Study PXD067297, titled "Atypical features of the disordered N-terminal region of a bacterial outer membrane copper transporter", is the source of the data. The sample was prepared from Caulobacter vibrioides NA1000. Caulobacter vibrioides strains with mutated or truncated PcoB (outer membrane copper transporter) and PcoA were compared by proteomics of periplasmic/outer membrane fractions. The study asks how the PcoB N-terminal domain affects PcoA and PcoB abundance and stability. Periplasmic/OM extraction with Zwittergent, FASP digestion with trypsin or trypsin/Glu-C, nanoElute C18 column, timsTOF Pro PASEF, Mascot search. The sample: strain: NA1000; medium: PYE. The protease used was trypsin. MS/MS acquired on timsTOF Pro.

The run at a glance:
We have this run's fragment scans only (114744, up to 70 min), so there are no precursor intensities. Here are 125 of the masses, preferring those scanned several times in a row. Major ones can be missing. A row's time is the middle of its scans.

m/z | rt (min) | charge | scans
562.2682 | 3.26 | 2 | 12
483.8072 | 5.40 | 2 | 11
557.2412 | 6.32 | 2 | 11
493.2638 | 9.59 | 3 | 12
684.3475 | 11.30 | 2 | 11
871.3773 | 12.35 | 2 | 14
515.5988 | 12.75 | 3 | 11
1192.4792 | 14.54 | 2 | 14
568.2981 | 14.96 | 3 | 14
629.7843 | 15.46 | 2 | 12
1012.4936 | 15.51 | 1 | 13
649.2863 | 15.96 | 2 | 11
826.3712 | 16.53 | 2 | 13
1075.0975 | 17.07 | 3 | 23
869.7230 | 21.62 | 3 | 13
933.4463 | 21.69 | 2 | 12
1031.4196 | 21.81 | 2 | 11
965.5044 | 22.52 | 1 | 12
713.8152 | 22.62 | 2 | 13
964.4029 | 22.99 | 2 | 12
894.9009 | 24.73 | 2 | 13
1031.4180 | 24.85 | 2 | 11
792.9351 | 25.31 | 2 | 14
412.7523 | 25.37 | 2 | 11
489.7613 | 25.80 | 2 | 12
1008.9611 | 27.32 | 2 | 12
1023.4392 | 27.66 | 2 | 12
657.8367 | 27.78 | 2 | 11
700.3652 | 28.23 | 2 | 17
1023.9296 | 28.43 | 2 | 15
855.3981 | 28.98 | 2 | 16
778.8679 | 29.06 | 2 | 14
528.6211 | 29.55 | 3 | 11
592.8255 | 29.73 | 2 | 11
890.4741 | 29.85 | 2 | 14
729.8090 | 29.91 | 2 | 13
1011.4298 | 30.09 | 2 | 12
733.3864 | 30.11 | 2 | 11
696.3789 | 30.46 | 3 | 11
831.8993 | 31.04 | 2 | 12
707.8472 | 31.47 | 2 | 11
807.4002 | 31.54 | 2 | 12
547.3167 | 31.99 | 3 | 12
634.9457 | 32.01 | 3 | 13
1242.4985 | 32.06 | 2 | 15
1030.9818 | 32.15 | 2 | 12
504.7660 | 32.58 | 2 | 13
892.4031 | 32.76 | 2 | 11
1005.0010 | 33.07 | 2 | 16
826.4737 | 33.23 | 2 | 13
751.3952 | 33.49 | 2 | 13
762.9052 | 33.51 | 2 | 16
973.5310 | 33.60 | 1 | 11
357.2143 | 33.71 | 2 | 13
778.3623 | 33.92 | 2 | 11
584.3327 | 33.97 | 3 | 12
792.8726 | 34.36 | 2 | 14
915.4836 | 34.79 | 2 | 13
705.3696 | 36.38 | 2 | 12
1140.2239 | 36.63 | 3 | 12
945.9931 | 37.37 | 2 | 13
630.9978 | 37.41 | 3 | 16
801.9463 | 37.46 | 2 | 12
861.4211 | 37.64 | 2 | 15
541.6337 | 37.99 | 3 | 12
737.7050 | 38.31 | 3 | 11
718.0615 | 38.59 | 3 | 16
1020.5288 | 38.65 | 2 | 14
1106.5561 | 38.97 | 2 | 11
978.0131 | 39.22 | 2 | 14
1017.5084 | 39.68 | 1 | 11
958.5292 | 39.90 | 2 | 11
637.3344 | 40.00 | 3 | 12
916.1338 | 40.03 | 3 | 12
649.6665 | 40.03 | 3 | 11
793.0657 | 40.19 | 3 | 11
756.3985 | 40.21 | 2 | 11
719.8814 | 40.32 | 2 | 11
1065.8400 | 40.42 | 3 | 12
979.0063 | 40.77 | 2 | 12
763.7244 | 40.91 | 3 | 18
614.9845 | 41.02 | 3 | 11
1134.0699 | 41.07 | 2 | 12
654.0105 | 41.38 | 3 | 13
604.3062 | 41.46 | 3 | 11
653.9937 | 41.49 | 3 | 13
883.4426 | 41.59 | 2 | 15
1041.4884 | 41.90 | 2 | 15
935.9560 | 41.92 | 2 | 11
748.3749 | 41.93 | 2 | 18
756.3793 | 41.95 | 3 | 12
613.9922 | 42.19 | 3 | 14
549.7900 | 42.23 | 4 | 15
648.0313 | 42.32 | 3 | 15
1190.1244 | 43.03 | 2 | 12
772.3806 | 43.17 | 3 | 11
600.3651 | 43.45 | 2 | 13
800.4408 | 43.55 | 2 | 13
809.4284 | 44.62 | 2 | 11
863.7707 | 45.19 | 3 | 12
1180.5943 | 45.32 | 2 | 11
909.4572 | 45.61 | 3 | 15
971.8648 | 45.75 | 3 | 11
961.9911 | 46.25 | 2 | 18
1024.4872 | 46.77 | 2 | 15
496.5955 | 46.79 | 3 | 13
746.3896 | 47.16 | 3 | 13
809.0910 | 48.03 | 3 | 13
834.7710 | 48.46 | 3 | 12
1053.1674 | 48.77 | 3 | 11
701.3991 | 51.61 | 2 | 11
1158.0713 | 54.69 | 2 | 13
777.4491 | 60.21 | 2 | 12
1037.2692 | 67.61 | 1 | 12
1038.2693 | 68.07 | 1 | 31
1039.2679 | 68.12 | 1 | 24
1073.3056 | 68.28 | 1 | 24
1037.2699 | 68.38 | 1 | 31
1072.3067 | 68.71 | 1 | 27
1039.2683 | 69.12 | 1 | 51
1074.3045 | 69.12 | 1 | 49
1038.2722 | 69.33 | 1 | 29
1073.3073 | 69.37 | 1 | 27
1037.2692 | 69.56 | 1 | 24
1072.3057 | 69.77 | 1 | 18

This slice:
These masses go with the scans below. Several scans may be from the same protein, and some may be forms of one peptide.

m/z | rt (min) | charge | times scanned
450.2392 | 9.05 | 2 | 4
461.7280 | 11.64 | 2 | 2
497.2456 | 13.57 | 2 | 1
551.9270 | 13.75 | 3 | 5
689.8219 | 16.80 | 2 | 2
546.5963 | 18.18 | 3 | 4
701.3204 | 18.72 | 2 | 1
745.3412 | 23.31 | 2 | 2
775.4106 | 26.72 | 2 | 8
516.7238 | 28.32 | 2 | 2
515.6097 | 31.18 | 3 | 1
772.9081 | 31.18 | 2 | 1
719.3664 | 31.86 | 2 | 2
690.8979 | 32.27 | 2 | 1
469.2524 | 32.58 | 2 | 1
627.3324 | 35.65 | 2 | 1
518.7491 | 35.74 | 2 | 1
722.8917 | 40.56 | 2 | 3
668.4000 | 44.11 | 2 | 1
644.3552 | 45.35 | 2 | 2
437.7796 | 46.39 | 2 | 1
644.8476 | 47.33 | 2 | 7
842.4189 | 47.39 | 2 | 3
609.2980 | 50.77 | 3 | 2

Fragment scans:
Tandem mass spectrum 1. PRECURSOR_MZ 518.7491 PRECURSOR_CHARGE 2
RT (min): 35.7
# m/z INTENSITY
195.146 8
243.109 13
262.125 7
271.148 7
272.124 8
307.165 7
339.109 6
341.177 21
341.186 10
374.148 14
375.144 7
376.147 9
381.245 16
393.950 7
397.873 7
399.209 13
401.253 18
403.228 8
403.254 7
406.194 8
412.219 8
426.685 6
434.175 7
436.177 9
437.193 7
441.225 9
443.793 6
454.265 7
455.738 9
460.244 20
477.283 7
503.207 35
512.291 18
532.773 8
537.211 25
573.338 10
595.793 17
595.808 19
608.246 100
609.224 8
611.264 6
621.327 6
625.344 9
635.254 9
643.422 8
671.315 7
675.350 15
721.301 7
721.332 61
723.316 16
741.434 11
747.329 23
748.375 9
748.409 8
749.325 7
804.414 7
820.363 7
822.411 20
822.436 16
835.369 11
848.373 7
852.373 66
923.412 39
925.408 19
Peak annotations:
  243.109 y2
  374.148 y3
  426.685 y7^2
  503.207 internal-AYMH
  537.211 y4
  608.246 y5
  721.332 y6
  852.373 y7
  923.412 y8
Leading candidate: IAMIAYMHS (0.99)
Source protein: Cytochrome c2 (CCNA_03030, A0A0H3CC26)

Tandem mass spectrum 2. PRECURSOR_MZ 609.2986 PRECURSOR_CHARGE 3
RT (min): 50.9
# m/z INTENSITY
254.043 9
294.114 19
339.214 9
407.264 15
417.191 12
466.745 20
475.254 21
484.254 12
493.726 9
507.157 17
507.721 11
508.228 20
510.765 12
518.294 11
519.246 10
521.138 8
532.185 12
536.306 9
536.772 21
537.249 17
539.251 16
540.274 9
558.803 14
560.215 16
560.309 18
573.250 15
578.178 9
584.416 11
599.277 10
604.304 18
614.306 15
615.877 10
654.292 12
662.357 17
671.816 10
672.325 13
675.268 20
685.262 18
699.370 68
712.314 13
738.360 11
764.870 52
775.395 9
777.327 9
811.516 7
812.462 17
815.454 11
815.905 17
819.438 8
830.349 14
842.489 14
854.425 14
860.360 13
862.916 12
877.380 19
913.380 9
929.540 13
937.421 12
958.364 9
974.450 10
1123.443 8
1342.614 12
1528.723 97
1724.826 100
Peak annotations:
  407.264 y3
  466.745 y7-17^2
  475.254 y7^2
  484.254 b4
  507.721 b8^2
  518.294 y4-18
  536.306 y4
  599.277 b5
  614.306 y9^2
  671.816 y10^2
  699.370 y5
  764.870 y11^2
  812.462 y6
  862.916 y13^2
  877.380 b7
  1342.614 y10
  1528.723 y11
  1724.826 y13
Leading candidate: TPVWDYDHLYEFLK (0.99)
Source protein: Cytochrome c2 (CCNA_03030, A0A0H3CC26)

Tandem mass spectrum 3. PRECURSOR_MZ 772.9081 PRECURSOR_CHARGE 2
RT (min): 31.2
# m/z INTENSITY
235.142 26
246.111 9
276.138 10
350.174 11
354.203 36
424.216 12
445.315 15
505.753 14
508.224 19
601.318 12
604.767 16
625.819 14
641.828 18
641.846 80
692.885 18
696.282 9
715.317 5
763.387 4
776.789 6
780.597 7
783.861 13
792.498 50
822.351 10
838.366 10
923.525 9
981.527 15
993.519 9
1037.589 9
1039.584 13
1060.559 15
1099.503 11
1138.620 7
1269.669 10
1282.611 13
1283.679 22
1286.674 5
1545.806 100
Peak annotations:
  235.142 a2
  246.111 internal-SGT
  350.174 b3
  445.315 y4
  641.846 y12^2
  792.498 y7
  923.525 y8
  1037.589 y9
  1138.620 y10
Leading candidate: YVSGTNMTFVGLKK (0.99)
Source protein: Cytochrome c2 (CCNA_03030, A0A0H3CC26)

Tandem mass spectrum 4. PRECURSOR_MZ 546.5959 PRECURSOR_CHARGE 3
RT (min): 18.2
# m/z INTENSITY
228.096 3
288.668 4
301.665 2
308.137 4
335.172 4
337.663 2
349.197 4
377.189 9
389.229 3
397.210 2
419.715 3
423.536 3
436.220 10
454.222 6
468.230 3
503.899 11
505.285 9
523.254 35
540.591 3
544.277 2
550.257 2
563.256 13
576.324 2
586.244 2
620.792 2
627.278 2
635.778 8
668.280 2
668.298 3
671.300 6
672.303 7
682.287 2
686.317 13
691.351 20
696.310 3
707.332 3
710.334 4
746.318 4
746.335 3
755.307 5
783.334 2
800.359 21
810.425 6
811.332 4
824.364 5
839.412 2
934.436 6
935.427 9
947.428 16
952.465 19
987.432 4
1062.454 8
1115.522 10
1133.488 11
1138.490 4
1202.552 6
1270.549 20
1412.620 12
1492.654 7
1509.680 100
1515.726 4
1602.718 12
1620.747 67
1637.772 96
Peak annotations:
  288.668 b6^2
  335.172 y3
  337.663 b7-17^2
  377.189 internal-PAAH
  419.715 b8^2
  436.220 y4
  503.899 y14^3
  505.285 b5
  523.254 y5
  540.591 p-18^3
  563.256 internal-PAAHAD
  576.324 b6
  635.778 y11^2
  668.298 y6-18
  671.300 y12^2
  672.303 b13-17^2
  686.317 y6
  691.351 b7
  746.335 b14^2
  783.334 y7-17
  800.359 y7
  935.427 b9-17
  947.428 y8
  952.465 b9
  1062.454 y9
  1115.522 b10
  1133.488 y10
  1202.552 b11
  1270.549 y11
  1412.620 y13
  1492.654 y14-17
  1509.680 y14
  1637.772 p
Leading candidate: KPAAHADFNYSTGMK (0.99)
Source protein: Cytochrome c2 (CCNA_03030, A0A0H3CC26)

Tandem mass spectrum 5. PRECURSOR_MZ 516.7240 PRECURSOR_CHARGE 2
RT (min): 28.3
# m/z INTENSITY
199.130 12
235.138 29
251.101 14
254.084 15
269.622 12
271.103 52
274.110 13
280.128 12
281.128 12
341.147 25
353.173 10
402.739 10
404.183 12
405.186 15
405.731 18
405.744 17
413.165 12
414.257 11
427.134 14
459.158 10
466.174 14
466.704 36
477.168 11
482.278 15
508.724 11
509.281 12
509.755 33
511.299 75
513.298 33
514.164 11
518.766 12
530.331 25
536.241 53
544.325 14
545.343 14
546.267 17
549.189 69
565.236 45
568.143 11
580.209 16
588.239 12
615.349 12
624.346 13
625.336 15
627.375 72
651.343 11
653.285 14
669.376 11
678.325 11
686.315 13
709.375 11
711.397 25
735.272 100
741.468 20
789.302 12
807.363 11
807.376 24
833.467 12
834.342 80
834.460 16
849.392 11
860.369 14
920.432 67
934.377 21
Peak annotations:
  271.103 y2
  549.189 y4
  735.272 y5
  834.342 y6
Leading candidate: TPVWDYDH (0.95)
Source protein: Cytochrome c2 (CCNA_03030, A0A0H3CC26)

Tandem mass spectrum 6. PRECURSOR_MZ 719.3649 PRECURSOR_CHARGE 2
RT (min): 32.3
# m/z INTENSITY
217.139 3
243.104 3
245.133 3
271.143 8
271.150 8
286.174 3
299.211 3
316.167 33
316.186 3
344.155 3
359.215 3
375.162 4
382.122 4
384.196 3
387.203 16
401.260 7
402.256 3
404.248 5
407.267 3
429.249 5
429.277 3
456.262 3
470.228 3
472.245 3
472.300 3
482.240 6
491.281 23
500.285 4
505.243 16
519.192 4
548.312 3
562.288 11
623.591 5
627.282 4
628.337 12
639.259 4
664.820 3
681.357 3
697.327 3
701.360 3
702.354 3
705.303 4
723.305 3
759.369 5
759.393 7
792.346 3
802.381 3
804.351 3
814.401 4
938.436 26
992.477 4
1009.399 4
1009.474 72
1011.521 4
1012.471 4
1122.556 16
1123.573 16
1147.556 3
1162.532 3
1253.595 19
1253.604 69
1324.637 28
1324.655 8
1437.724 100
Relative to scan 1, the neutral mass is about 401.23 Da heavier. Moved by the same mass: scan 1's y4 to 938.436 (y8 here), y5 to 1009.474 (y9 here), y6 to 1122.556 (y10 here), y7 to 1253.604 (y11 here), y8 to 1324.637 (y12 here).
Peak annotations:
  245.133 internal-MI
  316.167 b3
  387.203 internal-AMIA
  404.248 y4
  429.249 b4
  491.281 y5
  500.285 b5
  505.243 y9^2
  628.337 y6
  938.436 y8
  1009.474 y9
  1122.556 y10
  1147.556 b10
  1253.604 y11
  1324.637 y12
  1437.724 p
Leading candidate: IAMIAYM(ox)HSLGSK (0.99)
Source protein: Cytochrome c2 (CCNA_03030, A0A0H3CC26)

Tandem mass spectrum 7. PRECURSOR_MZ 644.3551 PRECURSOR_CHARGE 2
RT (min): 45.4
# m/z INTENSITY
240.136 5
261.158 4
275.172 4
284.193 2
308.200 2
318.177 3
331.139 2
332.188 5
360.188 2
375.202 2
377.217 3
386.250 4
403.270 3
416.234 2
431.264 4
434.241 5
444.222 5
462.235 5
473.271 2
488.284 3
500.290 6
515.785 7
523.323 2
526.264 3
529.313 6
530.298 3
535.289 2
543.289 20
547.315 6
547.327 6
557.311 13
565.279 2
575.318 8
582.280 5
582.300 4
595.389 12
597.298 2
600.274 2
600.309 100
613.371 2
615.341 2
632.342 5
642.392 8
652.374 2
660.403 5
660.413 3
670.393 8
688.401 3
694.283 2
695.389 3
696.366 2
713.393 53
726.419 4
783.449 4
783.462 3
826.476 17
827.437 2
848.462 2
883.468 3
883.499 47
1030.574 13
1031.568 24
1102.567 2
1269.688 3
Peak annotations:
  240.136 b3-18
  261.158 internal-IF
  275.172 y3
  332.188 y4
  431.264 internal-IFGL
  434.241 a5
  444.222 b5-18
  462.235 b5
  515.785 y11^2
  526.264 y6-17
  543.289 y6
  547.327 a6
  557.311 b6-18
  575.318 b6
  600.309 y7
  660.403 a7
  670.393 b7-18
  688.401 b7
  696.366 y8-17
  713.393 y8
  826.476 y9
  883.499 y10
  1030.574 y11
Leading candidate: GSIFGLLGPNGAGK (0.99)
Source protein: ABC transporter ATP-binding protein (CCNA_00188, A0A0H3C4N4)
Apparently also in the isolation window: VSDGFGMPLPIR (2+, m/z 644.84): y5 595.389, b7 694.283, y7 783.449, y10 1102.567

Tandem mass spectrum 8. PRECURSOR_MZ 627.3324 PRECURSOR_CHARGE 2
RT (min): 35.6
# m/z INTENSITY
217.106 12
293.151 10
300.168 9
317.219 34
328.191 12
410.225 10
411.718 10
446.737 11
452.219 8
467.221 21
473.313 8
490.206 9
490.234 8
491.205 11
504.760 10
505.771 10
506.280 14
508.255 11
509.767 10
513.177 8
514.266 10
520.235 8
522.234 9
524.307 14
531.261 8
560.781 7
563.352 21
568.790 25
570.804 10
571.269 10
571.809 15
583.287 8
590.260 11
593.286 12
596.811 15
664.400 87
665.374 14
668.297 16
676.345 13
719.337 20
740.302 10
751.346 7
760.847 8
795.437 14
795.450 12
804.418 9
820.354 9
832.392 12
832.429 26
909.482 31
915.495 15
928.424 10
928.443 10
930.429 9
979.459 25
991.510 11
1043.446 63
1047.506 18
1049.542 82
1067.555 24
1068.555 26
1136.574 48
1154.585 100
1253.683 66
Peak annotations:
  317.219 y3
  446.737 y8-17^2
  505.771 y9^2
  563.352 y5
  568.790 y11-18^2
  590.260 b6
  664.400 y6
  795.437 y7
  820.354 b8-18
  909.482 y8
  1049.542 y10-18
  1067.555 y10
  1068.555 y10 iso1
  1136.574 y11-18
  1154.585 y11
Leading candidate: VSGTNMTFVGLK (0.99)
Source protein: Cytochrome c2 (CCNA_03030, A0A0H3CC26)

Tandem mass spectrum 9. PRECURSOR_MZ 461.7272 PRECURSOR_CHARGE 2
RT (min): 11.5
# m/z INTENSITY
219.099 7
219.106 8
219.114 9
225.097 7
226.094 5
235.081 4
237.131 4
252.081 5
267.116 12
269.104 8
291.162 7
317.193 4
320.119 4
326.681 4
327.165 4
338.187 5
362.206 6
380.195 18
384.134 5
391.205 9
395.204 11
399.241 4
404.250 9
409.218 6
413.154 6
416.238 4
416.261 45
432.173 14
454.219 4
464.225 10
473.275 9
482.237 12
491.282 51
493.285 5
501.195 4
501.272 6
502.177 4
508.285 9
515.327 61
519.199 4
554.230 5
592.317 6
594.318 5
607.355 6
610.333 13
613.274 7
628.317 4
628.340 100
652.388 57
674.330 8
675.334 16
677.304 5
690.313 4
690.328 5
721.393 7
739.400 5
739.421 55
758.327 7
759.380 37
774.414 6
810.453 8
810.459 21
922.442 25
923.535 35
Relative to scan 6, the neutral mass is about 515.28 Da lighter. The peaks in common include that scan's y4, y5 and y6.
Peak annotations:
  267.116 a2
  291.162 y3
  380.195 y7^2
  395.204 internal-HSLG
  404.250 y4
  432.173 b3
  473.275 y5-18
  491.282 y5
  501.195 b4-18
  519.199 b4
  610.333 y6-18
  628.340 y6
  758.327 b7-18
  759.380 y7
  922.442 p
Leading candidate: YMHSLGSK (0.99)
Source protein: Cytochrome c2 (CCNA_03030, A0A0H3CC26)

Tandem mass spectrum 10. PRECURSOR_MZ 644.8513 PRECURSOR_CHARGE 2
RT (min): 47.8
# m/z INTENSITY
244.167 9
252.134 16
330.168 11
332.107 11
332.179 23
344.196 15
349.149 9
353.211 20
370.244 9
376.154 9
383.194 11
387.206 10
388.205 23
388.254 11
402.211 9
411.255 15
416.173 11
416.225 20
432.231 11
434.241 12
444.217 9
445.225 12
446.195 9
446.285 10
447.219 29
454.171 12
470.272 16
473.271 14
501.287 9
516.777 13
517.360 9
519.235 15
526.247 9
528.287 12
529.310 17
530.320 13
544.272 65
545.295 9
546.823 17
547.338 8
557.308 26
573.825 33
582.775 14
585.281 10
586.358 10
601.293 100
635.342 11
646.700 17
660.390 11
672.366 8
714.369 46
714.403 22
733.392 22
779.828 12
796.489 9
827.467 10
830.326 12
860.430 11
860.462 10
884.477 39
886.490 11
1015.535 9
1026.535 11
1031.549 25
Relative to scan 7, this peptide measures about 0.99 Da heavier. Shifted by that mass: scan 7's y6 to 544.272, y7 to 601.293, y8 to 714.369, y9 to 827.467, y10 to 884.477.
Peak annotations:
  383.194 internal-LGPN(deam)
  387.206 b4-18
  447.219 y5
  544.272 y6
  557.308 b6-18
  601.293 y7
  714.369 y8
  827.467 y9
  884.477 y10
  1031.549 y11
Leading candidate: GSIFGLLGPN(deam)GAGK (0.90)
Source protein: ABC transporter ATP-binding protein (CCNA_00188, A0A0H3C4N4)

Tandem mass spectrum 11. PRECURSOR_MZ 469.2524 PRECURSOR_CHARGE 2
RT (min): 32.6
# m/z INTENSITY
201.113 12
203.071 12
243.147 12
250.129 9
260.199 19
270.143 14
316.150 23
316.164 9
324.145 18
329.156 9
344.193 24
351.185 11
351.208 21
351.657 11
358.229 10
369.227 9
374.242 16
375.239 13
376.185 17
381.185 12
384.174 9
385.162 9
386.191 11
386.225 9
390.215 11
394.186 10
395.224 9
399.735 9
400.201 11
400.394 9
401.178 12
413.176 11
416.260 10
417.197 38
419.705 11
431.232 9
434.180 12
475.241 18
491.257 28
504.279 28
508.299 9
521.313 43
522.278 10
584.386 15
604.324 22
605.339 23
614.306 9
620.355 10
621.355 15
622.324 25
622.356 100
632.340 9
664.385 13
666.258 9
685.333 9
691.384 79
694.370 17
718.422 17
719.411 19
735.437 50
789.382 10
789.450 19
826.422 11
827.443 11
Peak annotations:
  260.199 y2
  316.150 b3
  374.242 y3
  390.215 internal-FNK
  417.197 b4
  504.279 y4-17
  521.313 y4
  605.339 y5-17
  622.356 y5
  718.422 y6-17
  735.437 y6
  789.382 b7-17
Leading candidate: SDLTFNKI (0.98)
Source protein: Cytochrome c2 (CCNA_03030, A0A0H3CC26)

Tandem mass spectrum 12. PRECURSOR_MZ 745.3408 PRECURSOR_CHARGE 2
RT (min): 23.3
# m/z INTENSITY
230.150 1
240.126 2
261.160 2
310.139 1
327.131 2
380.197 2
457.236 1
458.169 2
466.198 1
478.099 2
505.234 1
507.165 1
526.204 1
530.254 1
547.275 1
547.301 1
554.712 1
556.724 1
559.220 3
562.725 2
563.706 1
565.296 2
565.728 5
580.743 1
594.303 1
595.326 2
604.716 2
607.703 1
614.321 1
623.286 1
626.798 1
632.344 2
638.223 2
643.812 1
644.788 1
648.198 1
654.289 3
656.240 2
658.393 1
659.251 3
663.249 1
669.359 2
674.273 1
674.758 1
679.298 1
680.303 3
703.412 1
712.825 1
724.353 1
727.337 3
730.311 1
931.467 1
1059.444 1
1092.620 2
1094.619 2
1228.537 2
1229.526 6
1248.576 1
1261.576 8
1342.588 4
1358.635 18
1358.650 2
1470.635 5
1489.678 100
Peak annotations:
  261.160 y2
  327.131 internal-PND
  457.236 y8-18^2
  458.169 b4
  556.724 b10-18^2
  559.220 b5
  565.728 b10^2
  656.240 b6-18
  669.359 y6
  931.467 y8
  1229.526 b11
  1261.576 y11
  1358.635 y12
  1489.678 p
Leading candidate: MPNDTDFTHAVNK (0.99)
Source protein: Vacuolar membrane protease (CCNA_03445, A0A0H3CEY6)

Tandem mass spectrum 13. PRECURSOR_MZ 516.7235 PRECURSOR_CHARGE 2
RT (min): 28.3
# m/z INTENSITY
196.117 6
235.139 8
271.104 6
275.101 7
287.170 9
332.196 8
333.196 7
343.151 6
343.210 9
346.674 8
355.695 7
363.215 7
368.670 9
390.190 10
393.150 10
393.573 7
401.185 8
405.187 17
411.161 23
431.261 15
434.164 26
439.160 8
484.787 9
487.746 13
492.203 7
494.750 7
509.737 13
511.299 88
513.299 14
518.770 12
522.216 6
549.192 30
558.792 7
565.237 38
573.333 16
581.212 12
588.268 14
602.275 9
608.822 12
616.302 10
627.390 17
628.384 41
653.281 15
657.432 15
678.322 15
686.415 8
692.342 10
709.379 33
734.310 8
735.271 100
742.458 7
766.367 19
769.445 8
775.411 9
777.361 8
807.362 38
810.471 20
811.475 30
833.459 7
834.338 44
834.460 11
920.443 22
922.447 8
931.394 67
Same precursor as scan 5 and at about the same time. The peaks in common include that scan's y2, y4, y5 and y6.
Peak annotations:
  271.104 y2
  275.101 y4^2
  434.164 y3
  549.192 y4
  735.271 y5
  834.338 y6
  931.394 y7
Leading candidate: TPVWDYDH (0.99)
Source protein: Cytochrome c2 (CCNA_03030, A0A0H3CC26)

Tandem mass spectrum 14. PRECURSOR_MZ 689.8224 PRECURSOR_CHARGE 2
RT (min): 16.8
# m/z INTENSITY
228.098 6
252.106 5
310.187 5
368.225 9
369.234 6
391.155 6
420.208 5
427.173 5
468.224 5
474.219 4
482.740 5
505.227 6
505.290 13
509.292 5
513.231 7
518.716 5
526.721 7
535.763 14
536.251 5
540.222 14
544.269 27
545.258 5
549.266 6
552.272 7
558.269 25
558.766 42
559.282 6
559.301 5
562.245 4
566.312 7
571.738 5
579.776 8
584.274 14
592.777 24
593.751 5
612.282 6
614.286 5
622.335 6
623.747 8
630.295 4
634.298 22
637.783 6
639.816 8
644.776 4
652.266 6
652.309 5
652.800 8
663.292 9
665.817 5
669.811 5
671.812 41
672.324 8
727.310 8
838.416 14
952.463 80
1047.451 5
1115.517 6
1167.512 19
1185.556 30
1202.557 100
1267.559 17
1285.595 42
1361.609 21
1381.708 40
Compared with scan 4, the neutral mass is about 259.14 Da lighter. Recurring here: scan 4's b5, b9, b10 and b11.
Peak annotations:
  368.225 b4
  468.224 b9-17^2
  505.290 b5
  549.266 b10-18^2
  558.269 b10^2
  559.301 b6-17
  592.777 b11-18^2
  652.309 b12^2
  838.416 b8
  952.463 b9
  1115.517 b10
  1202.557 b11
  1285.595 b12-18
Leading candidate: KPAAHADFNYSTG (0.99)
Source protein: Cytochrome c2 (CCNA_03030, A0A0H3CC26)

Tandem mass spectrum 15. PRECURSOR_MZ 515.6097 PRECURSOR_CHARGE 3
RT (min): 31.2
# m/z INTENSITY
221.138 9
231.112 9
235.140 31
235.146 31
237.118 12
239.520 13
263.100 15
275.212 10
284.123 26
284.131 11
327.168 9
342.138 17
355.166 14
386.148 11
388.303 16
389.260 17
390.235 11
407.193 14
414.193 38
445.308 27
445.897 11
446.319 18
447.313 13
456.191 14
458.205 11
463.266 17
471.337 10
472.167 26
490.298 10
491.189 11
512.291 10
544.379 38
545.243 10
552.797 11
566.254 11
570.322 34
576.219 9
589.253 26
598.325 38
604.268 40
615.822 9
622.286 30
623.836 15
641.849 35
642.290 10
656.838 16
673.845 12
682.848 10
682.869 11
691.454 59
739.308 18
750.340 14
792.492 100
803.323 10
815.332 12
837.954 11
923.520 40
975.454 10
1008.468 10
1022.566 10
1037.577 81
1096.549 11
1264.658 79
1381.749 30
The same neutral mass as scan 3, in a different charge state and at about the same time. The peaks in common include scan 3's y4, y7, y9 and y12^2.
Peak annotations:
  235.146 a2
  275.212 y2
  407.193 b4
  445.308 y4
  544.379 y5
  598.325 y11^2
  604.268 b6-18
  622.286 b6
  641.849 y12^2
  682.869 y13-17^2
  691.454 y6
  792.492 y7
  1037.577 y9
  1264.658 y12-18
  1381.749 y13
Leading candidate: YVSGTNMTFVGLKK (0.99)
Source protein: Cytochrome c2 (CCNA_03030, A0A0H3CC26)

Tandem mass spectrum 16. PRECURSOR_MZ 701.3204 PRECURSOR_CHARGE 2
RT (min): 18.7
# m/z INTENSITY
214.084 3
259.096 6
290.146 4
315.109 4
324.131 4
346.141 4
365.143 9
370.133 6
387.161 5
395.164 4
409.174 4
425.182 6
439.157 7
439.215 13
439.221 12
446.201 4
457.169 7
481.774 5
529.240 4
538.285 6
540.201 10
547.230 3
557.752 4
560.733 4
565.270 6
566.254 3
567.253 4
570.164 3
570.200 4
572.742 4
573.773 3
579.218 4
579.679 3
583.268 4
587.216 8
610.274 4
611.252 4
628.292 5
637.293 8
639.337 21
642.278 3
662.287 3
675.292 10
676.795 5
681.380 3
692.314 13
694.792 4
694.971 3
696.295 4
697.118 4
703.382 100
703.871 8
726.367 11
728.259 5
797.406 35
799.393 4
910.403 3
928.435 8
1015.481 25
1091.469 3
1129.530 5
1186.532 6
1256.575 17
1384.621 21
Peak annotations:
  370.133 b5-17
  387.161 b5
  439.221 y3
  457.169 b6-17
  538.285 y4
  565.270 y10^2
  587.216 b7-18
  628.292 y12-18^2
  637.293 y12^2
  639.337 y5
  692.314 p-18^2
  726.367 y6
  797.406 y7
  928.435 y8
  1015.481 y9
  1129.530 y10
  1186.532 y11
Leading candidate: GASGNSMASTVYEK (0.99)
Source protein: Vacuolar membrane protease (CCNA_03445, A0A0H3CEY6)

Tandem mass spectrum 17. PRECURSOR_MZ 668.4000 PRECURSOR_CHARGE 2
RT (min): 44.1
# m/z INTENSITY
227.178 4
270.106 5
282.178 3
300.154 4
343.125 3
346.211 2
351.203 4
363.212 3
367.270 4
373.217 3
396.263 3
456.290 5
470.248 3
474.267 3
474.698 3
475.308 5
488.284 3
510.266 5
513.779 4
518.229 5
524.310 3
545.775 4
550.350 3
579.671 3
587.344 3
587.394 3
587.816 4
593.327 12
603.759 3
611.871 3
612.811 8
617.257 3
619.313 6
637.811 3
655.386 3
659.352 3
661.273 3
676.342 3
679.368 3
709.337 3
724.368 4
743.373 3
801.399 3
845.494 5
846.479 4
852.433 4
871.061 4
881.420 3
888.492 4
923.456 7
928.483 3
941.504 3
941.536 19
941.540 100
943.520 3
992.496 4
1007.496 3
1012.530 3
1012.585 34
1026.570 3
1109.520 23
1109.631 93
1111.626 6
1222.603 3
Peak annotations:
  227.178 b2
  456.290 y4-18
  587.394 y5
  611.871 y12^2
  941.540 y9
  1012.585 y10
  1109.631 y11
Leading candidate: LIPAPGAELVSLR (0.90)
Source protein: Vacuolar membrane protease (CCNA_03445, A0A0H3CEY6)

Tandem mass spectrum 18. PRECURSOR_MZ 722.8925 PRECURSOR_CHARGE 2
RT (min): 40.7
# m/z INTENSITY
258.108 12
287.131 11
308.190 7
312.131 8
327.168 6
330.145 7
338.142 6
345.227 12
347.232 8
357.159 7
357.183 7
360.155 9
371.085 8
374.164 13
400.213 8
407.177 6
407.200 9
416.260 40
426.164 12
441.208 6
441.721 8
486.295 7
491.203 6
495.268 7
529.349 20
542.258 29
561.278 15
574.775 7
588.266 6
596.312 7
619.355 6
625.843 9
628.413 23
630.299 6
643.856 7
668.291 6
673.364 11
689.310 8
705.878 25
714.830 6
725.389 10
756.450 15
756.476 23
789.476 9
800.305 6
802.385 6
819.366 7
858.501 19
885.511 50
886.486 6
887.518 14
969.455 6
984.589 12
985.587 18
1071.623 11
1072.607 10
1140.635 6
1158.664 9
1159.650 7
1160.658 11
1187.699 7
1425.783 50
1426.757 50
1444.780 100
Peak annotations:
  287.131 b3
  345.227 y3
  374.164 b4
  416.260 y4
  529.349 y5
  542.258 b6-18
  628.413 y6
  643.856 y12^2
  689.310 b7
  756.476 y7
  885.511 y8
  984.589 y9
  1071.623 y10
  1140.635 y11-18
  1158.664 y11
  1444.780 p
Leading candidate: TGQSSVEQVLAAVR (0.99)
Source protein: ABC transporter ATP-binding protein (CCNA_00188, A0A0H3C4N4)

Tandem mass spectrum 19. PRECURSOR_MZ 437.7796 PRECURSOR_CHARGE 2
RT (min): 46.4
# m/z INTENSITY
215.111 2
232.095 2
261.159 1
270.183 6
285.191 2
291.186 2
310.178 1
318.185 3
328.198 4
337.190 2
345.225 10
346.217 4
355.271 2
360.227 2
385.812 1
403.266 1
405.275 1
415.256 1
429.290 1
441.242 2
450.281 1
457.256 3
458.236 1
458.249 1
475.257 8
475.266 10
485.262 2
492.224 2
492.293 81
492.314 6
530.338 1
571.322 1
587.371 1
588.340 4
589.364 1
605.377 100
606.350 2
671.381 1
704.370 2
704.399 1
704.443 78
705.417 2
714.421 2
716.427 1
Peak annotations:
  261.159 internal-IF
  270.183 b3
  328.198 y3-17
  345.225 y3
  360.227 internal-VIF
  475.266 y4-17
  492.293 y4
  530.338 b5
  588.340 y5-17
  605.377 y5
  704.443 y6
Leading candidate: GLVIFGLR (0.98)
Source protein: Cytochrome c2 (CCNA_03030, A0A0H3CC26)

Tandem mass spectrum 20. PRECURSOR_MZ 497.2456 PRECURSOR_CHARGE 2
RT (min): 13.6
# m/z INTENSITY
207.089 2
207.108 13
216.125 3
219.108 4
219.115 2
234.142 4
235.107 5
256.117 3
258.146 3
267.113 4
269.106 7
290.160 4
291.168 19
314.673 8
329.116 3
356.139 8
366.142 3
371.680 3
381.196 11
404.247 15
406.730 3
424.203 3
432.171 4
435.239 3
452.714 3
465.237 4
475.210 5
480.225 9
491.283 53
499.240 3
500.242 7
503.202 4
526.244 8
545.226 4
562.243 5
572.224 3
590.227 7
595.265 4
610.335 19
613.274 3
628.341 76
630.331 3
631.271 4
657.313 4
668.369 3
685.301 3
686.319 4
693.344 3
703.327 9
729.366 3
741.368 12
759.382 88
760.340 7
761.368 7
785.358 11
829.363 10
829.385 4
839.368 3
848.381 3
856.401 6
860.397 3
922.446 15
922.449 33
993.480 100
Compared with scan 9, this peptide measures about 71.04 Da heavier. The peaks in common include scan 9's y3, y4, y5, y6 and y7. Shifted by that mass: that scan's b3 to 503.202 (b4 here).
Peak annotations:
  234.142 y2
  235.107 b2
  258.146 internal-SLG
  269.106 internal-MH
  291.168 y3
  314.673 y6^2
  356.139 internal-MHS
  366.142 b3
  371.680 y7-17^2
  404.247 y4
  432.171 internal-YMH
  452.714 y8-18^2
  475.210 a4
  491.283 y5
  503.202 b4
  572.224 b5-18
  610.335 y6-18
  628.341 y6
  685.301 b6-18
  703.327 b6
  741.368 y7-18
  759.382 y7
  760.340 b7
  829.363 b8-18
  922.446 y8
  993.480 p
Leading candidate: AYMHSLGSK (0.99)
Source protein: Cytochrome c2 (CCNA_03030, A0A0H3CC26)

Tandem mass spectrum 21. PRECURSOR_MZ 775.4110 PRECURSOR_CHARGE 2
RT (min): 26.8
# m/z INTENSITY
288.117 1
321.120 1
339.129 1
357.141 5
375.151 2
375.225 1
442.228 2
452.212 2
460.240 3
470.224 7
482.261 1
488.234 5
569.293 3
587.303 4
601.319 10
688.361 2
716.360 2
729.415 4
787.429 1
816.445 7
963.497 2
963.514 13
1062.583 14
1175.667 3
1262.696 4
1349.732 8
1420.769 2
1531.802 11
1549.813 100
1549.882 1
Peak annotations:
  288.117 b3
  357.141 b4-18
  375.151 b4
  375.225 y3
  442.228 internal-SKPE
  460.240 a5
  470.224 b5-18
  482.261 y8^2
  488.234 b5
  569.293 b6-18
  587.303 b6
  601.319 y5
  716.360 b7-18
  729.415 y6
  816.445 y7
  963.514 y8
  1062.583 y9
  1175.667 y10
  1262.696 y11
  1349.732 y12
  1420.769 y13
  1549.813 p
Leading candidate: EASSIVFSKPEVEK (0.99)
Source protein: Cytochrome c2 (CCNA_03030, A0A0H3CC26)

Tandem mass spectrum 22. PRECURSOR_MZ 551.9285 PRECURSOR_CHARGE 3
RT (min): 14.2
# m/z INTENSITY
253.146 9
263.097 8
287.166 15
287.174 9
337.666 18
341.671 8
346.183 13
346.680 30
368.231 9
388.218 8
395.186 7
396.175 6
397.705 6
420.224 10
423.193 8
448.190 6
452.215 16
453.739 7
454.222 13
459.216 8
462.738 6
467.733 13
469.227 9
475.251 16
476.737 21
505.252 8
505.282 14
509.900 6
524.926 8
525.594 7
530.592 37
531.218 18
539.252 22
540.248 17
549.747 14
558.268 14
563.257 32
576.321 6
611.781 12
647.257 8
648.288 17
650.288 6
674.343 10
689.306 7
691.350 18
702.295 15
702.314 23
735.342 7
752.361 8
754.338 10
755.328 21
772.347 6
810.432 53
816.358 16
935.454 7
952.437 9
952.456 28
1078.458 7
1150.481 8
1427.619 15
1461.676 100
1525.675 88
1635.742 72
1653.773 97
Against scan 4, this peptide measures about 16.00 Da heavier. The peaks in common include that scan's b5, b6, b7 and b9. Shifted by that mass, divided by the ion's charge: that scan's b14^2 to 754.338, y4 to 452.215, y5 to 539.252, y6 to 702.314, y7 to 816.358.
Peak annotations:
  253.146 b5^2
  287.174 y3-64
  337.666 b7-17^2
  346.183 b7^2
  368.231 b4
  388.218 y4-64
  452.215 y4
  467.733 b9-18^2
  475.251 y5-64
  476.737 b9^2
  505.282 b5
  531.218 y9-17^2
  539.252 y5
  549.747 b10-17^2
  558.268 b10^2
  563.257 internal-PAAHAD
  576.321 b6
  691.350 b7
  702.314 y6
  752.361 y7-64
  754.338 b14^2
  816.358 y7
  935.454 b9-17
  952.456 b9
  1078.458 y9
  1461.676 y14-64
  1525.675 y14
  1653.773 p
Leading candidate: KPAAHADFNYSTGM(ox)K (0.99)
Source protein: Cytochrome c2 (CCNA_03030, A0A0H3CC26)

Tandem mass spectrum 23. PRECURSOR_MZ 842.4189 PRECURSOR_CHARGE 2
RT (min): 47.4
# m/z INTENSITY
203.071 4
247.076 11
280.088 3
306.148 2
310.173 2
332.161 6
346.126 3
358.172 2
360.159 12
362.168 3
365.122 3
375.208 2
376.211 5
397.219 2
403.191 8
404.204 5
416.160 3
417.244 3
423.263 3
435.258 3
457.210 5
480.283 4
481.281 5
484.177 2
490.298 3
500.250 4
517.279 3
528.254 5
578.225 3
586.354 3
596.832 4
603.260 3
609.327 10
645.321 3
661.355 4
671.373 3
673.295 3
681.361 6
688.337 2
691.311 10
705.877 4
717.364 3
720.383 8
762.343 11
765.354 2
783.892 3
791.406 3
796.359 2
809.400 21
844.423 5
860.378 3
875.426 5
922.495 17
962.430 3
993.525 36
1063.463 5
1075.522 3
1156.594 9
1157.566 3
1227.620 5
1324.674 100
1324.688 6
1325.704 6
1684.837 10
Peak annotations:
  247.076 b2
  310.173 y2
  332.161 a3
  360.159 b3
  423.263 y3
  457.210 b4
  480.283 y4
  500.250 a5
  528.254 b5
  609.327 y5
  645.321 internal-PAYAIE
  673.295 b6-18
  691.311 b6
  762.343 b7
  791.406 y7-18
  809.400 y7
  875.426 b8
  922.495 y8
  993.525 y9
  1075.522 b10
  1156.594 y10
  1227.620 y11
  1324.674 y12
Leading candidate: MDLPAYAIEAEGLYK (0.99)
Source protein: ABC transporter ATP-binding protein (CCNA_00188, A0A0H3C4N4)

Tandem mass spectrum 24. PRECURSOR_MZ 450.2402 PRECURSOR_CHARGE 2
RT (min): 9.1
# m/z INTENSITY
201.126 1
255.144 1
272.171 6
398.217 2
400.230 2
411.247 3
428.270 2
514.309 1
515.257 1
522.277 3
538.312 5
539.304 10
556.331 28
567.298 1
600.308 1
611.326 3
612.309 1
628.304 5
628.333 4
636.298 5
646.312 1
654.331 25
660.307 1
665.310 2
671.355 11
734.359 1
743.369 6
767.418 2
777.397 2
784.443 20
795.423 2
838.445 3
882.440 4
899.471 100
Peak annotations:
  201.126 a2
  255.144 y2-17
  272.171 y2
  411.247 y3-17
  428.270 y3
  539.304 y4-17
  556.331 y4
  600.308 a5
  628.304 b5
  654.331 y5-17
  671.355 y5
  767.418 y6-17
  784.443 y6
  899.471 p
Leading candidate: DIDQRPR (0.99)
Source protein: ABC transporter ATP-binding protein (CCNA_00188, A0A0H3C4N4)

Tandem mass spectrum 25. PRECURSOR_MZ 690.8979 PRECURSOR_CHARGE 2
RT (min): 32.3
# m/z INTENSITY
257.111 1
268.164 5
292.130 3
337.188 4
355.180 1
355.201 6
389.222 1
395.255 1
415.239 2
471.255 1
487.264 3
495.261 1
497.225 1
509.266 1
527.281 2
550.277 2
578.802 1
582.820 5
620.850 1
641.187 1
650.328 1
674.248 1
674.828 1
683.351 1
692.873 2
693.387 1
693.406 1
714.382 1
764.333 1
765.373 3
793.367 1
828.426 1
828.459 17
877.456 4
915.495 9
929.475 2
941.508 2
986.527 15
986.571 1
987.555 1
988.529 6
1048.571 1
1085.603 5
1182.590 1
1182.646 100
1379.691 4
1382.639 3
Peak annotations:
  268.164 internal-PVA
  355.201 internal-PVAS
  389.222 y3
  582.820 y11-18^2
  714.382 y6-17
  828.459 y7
  915.495 y8
  986.527 y9
  1085.603 y10
  1182.646 y11
Leading candidate: VVPVASPQLTVDR (0.99)
Source protein: Vacuolar membrane protease (CCNA_03445, A0A0H3CEY6)

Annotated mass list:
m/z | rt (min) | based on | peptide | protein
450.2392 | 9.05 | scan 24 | DIDQRPR | ABC transporter ATP-binding protein (A0A0H3C4N4)
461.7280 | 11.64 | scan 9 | YMHSLGSK | Cytochrome c2 (A0A0H3CC26)
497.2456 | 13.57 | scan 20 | AYMHSLGSK | Cytochrome c2 (A0A0H3CC26)
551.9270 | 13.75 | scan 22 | KPAAHADFNYSTGM(ox)K | Cytochrome c2 (A0A0H3CC26)
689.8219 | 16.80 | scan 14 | KPAAHADFNYSTG | Cytochrome c2 (A0A0H3CC26)
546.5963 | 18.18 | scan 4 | KPAAHADFNYSTGMK | Cytochrome c2 (A0A0H3CC26)
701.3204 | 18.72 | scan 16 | GASGNSMASTVYEK | Vacuolar membrane protease (A0A0H3CEY6)
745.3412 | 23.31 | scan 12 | MPNDTDFTHAVNK | Vacuolar membrane protease (A0A0H3CEY6)
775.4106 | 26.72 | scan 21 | EASSIVFSKPEVEK | Cytochrome c2 (A0A0H3CC26)
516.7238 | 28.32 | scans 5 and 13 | TPVWDYDH | Cytochrome c2 (A0A0H3CC26)
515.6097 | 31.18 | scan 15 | YVSGTNMTFVGLKK | Cytochrome c2 (A0A0H3CC26)
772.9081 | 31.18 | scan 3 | YVSGTNMTFVGLKK | Cytochrome c2 (A0A0H3CC26)
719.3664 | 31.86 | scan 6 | IAMIAYM(ox)HSLGSK | Cytochrome c2 (A0A0H3CC26)
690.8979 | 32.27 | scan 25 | VVPVASPQLTVDR | Vacuolar membrane protease (A0A0H3CEY6)
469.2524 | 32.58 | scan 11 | SDLTFNKI | Cytochrome c2 (A0A0H3CC26)
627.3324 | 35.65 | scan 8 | VSGTNMTFVGLK | Cytochrome c2 (A0A0H3CC26)
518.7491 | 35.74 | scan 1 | IAMIAYMHS | Cytochrome c2 (A0A0H3CC26)
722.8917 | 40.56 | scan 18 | TGQSSVEQVLAAVR | ABC transporter ATP-binding protein (A0A0H3C4N4)
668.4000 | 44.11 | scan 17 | LIPAPGAELVSLR | Vacuolar membrane protease (A0A0H3CEY6)
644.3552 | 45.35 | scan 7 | GSIFGLLGPNGAGK | ABC transporter ATP-binding protein (A0A0H3C4N4)
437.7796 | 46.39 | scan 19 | GLVIFGLR | Cytochrome c2 (A0A0H3CC26)
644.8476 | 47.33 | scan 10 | GSIFGLLGPN(deam)GAGK | ABC transporter ATP-binding protein (A0A0H3C4N4)
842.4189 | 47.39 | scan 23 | MDLPAYAIEAEGLYK | ABC transporter ATP-binding protein (A0A0H3C4N4)
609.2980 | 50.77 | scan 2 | TPVWDYDHLYEFLK | Cytochrome c2 (A0A0H3CC26)

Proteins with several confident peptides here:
- Scans 1, 2, 3, 4, 5, 6, 8, 9, 11, 13, 14, 15, 19, 20, 21 and 22: 13 peptides of Cytochrome c2 (CCNA_03030, A0A0H3CC26). These scans cover residues 2-9, 17-38, 106-120, 126-139, 144-157 and 162-174 of its 228 residues.
- Scans 7, 10, 18, 23 and 24: 4 peptides of ABC transporter ATP-binding protein (CCNA_00188, A0A0H3C4N4). These scans cover residues 1-15, 39-52, 76-82 and 271-284 of its 320 residues.
- Scans 12, 16, 17 and 25: 4 peptides of Vacuolar membrane protease (CCNA_03445, A0A0H3CEY6). These scans cover residues 228-254, 677-689 and 698-710 of its 805 residues.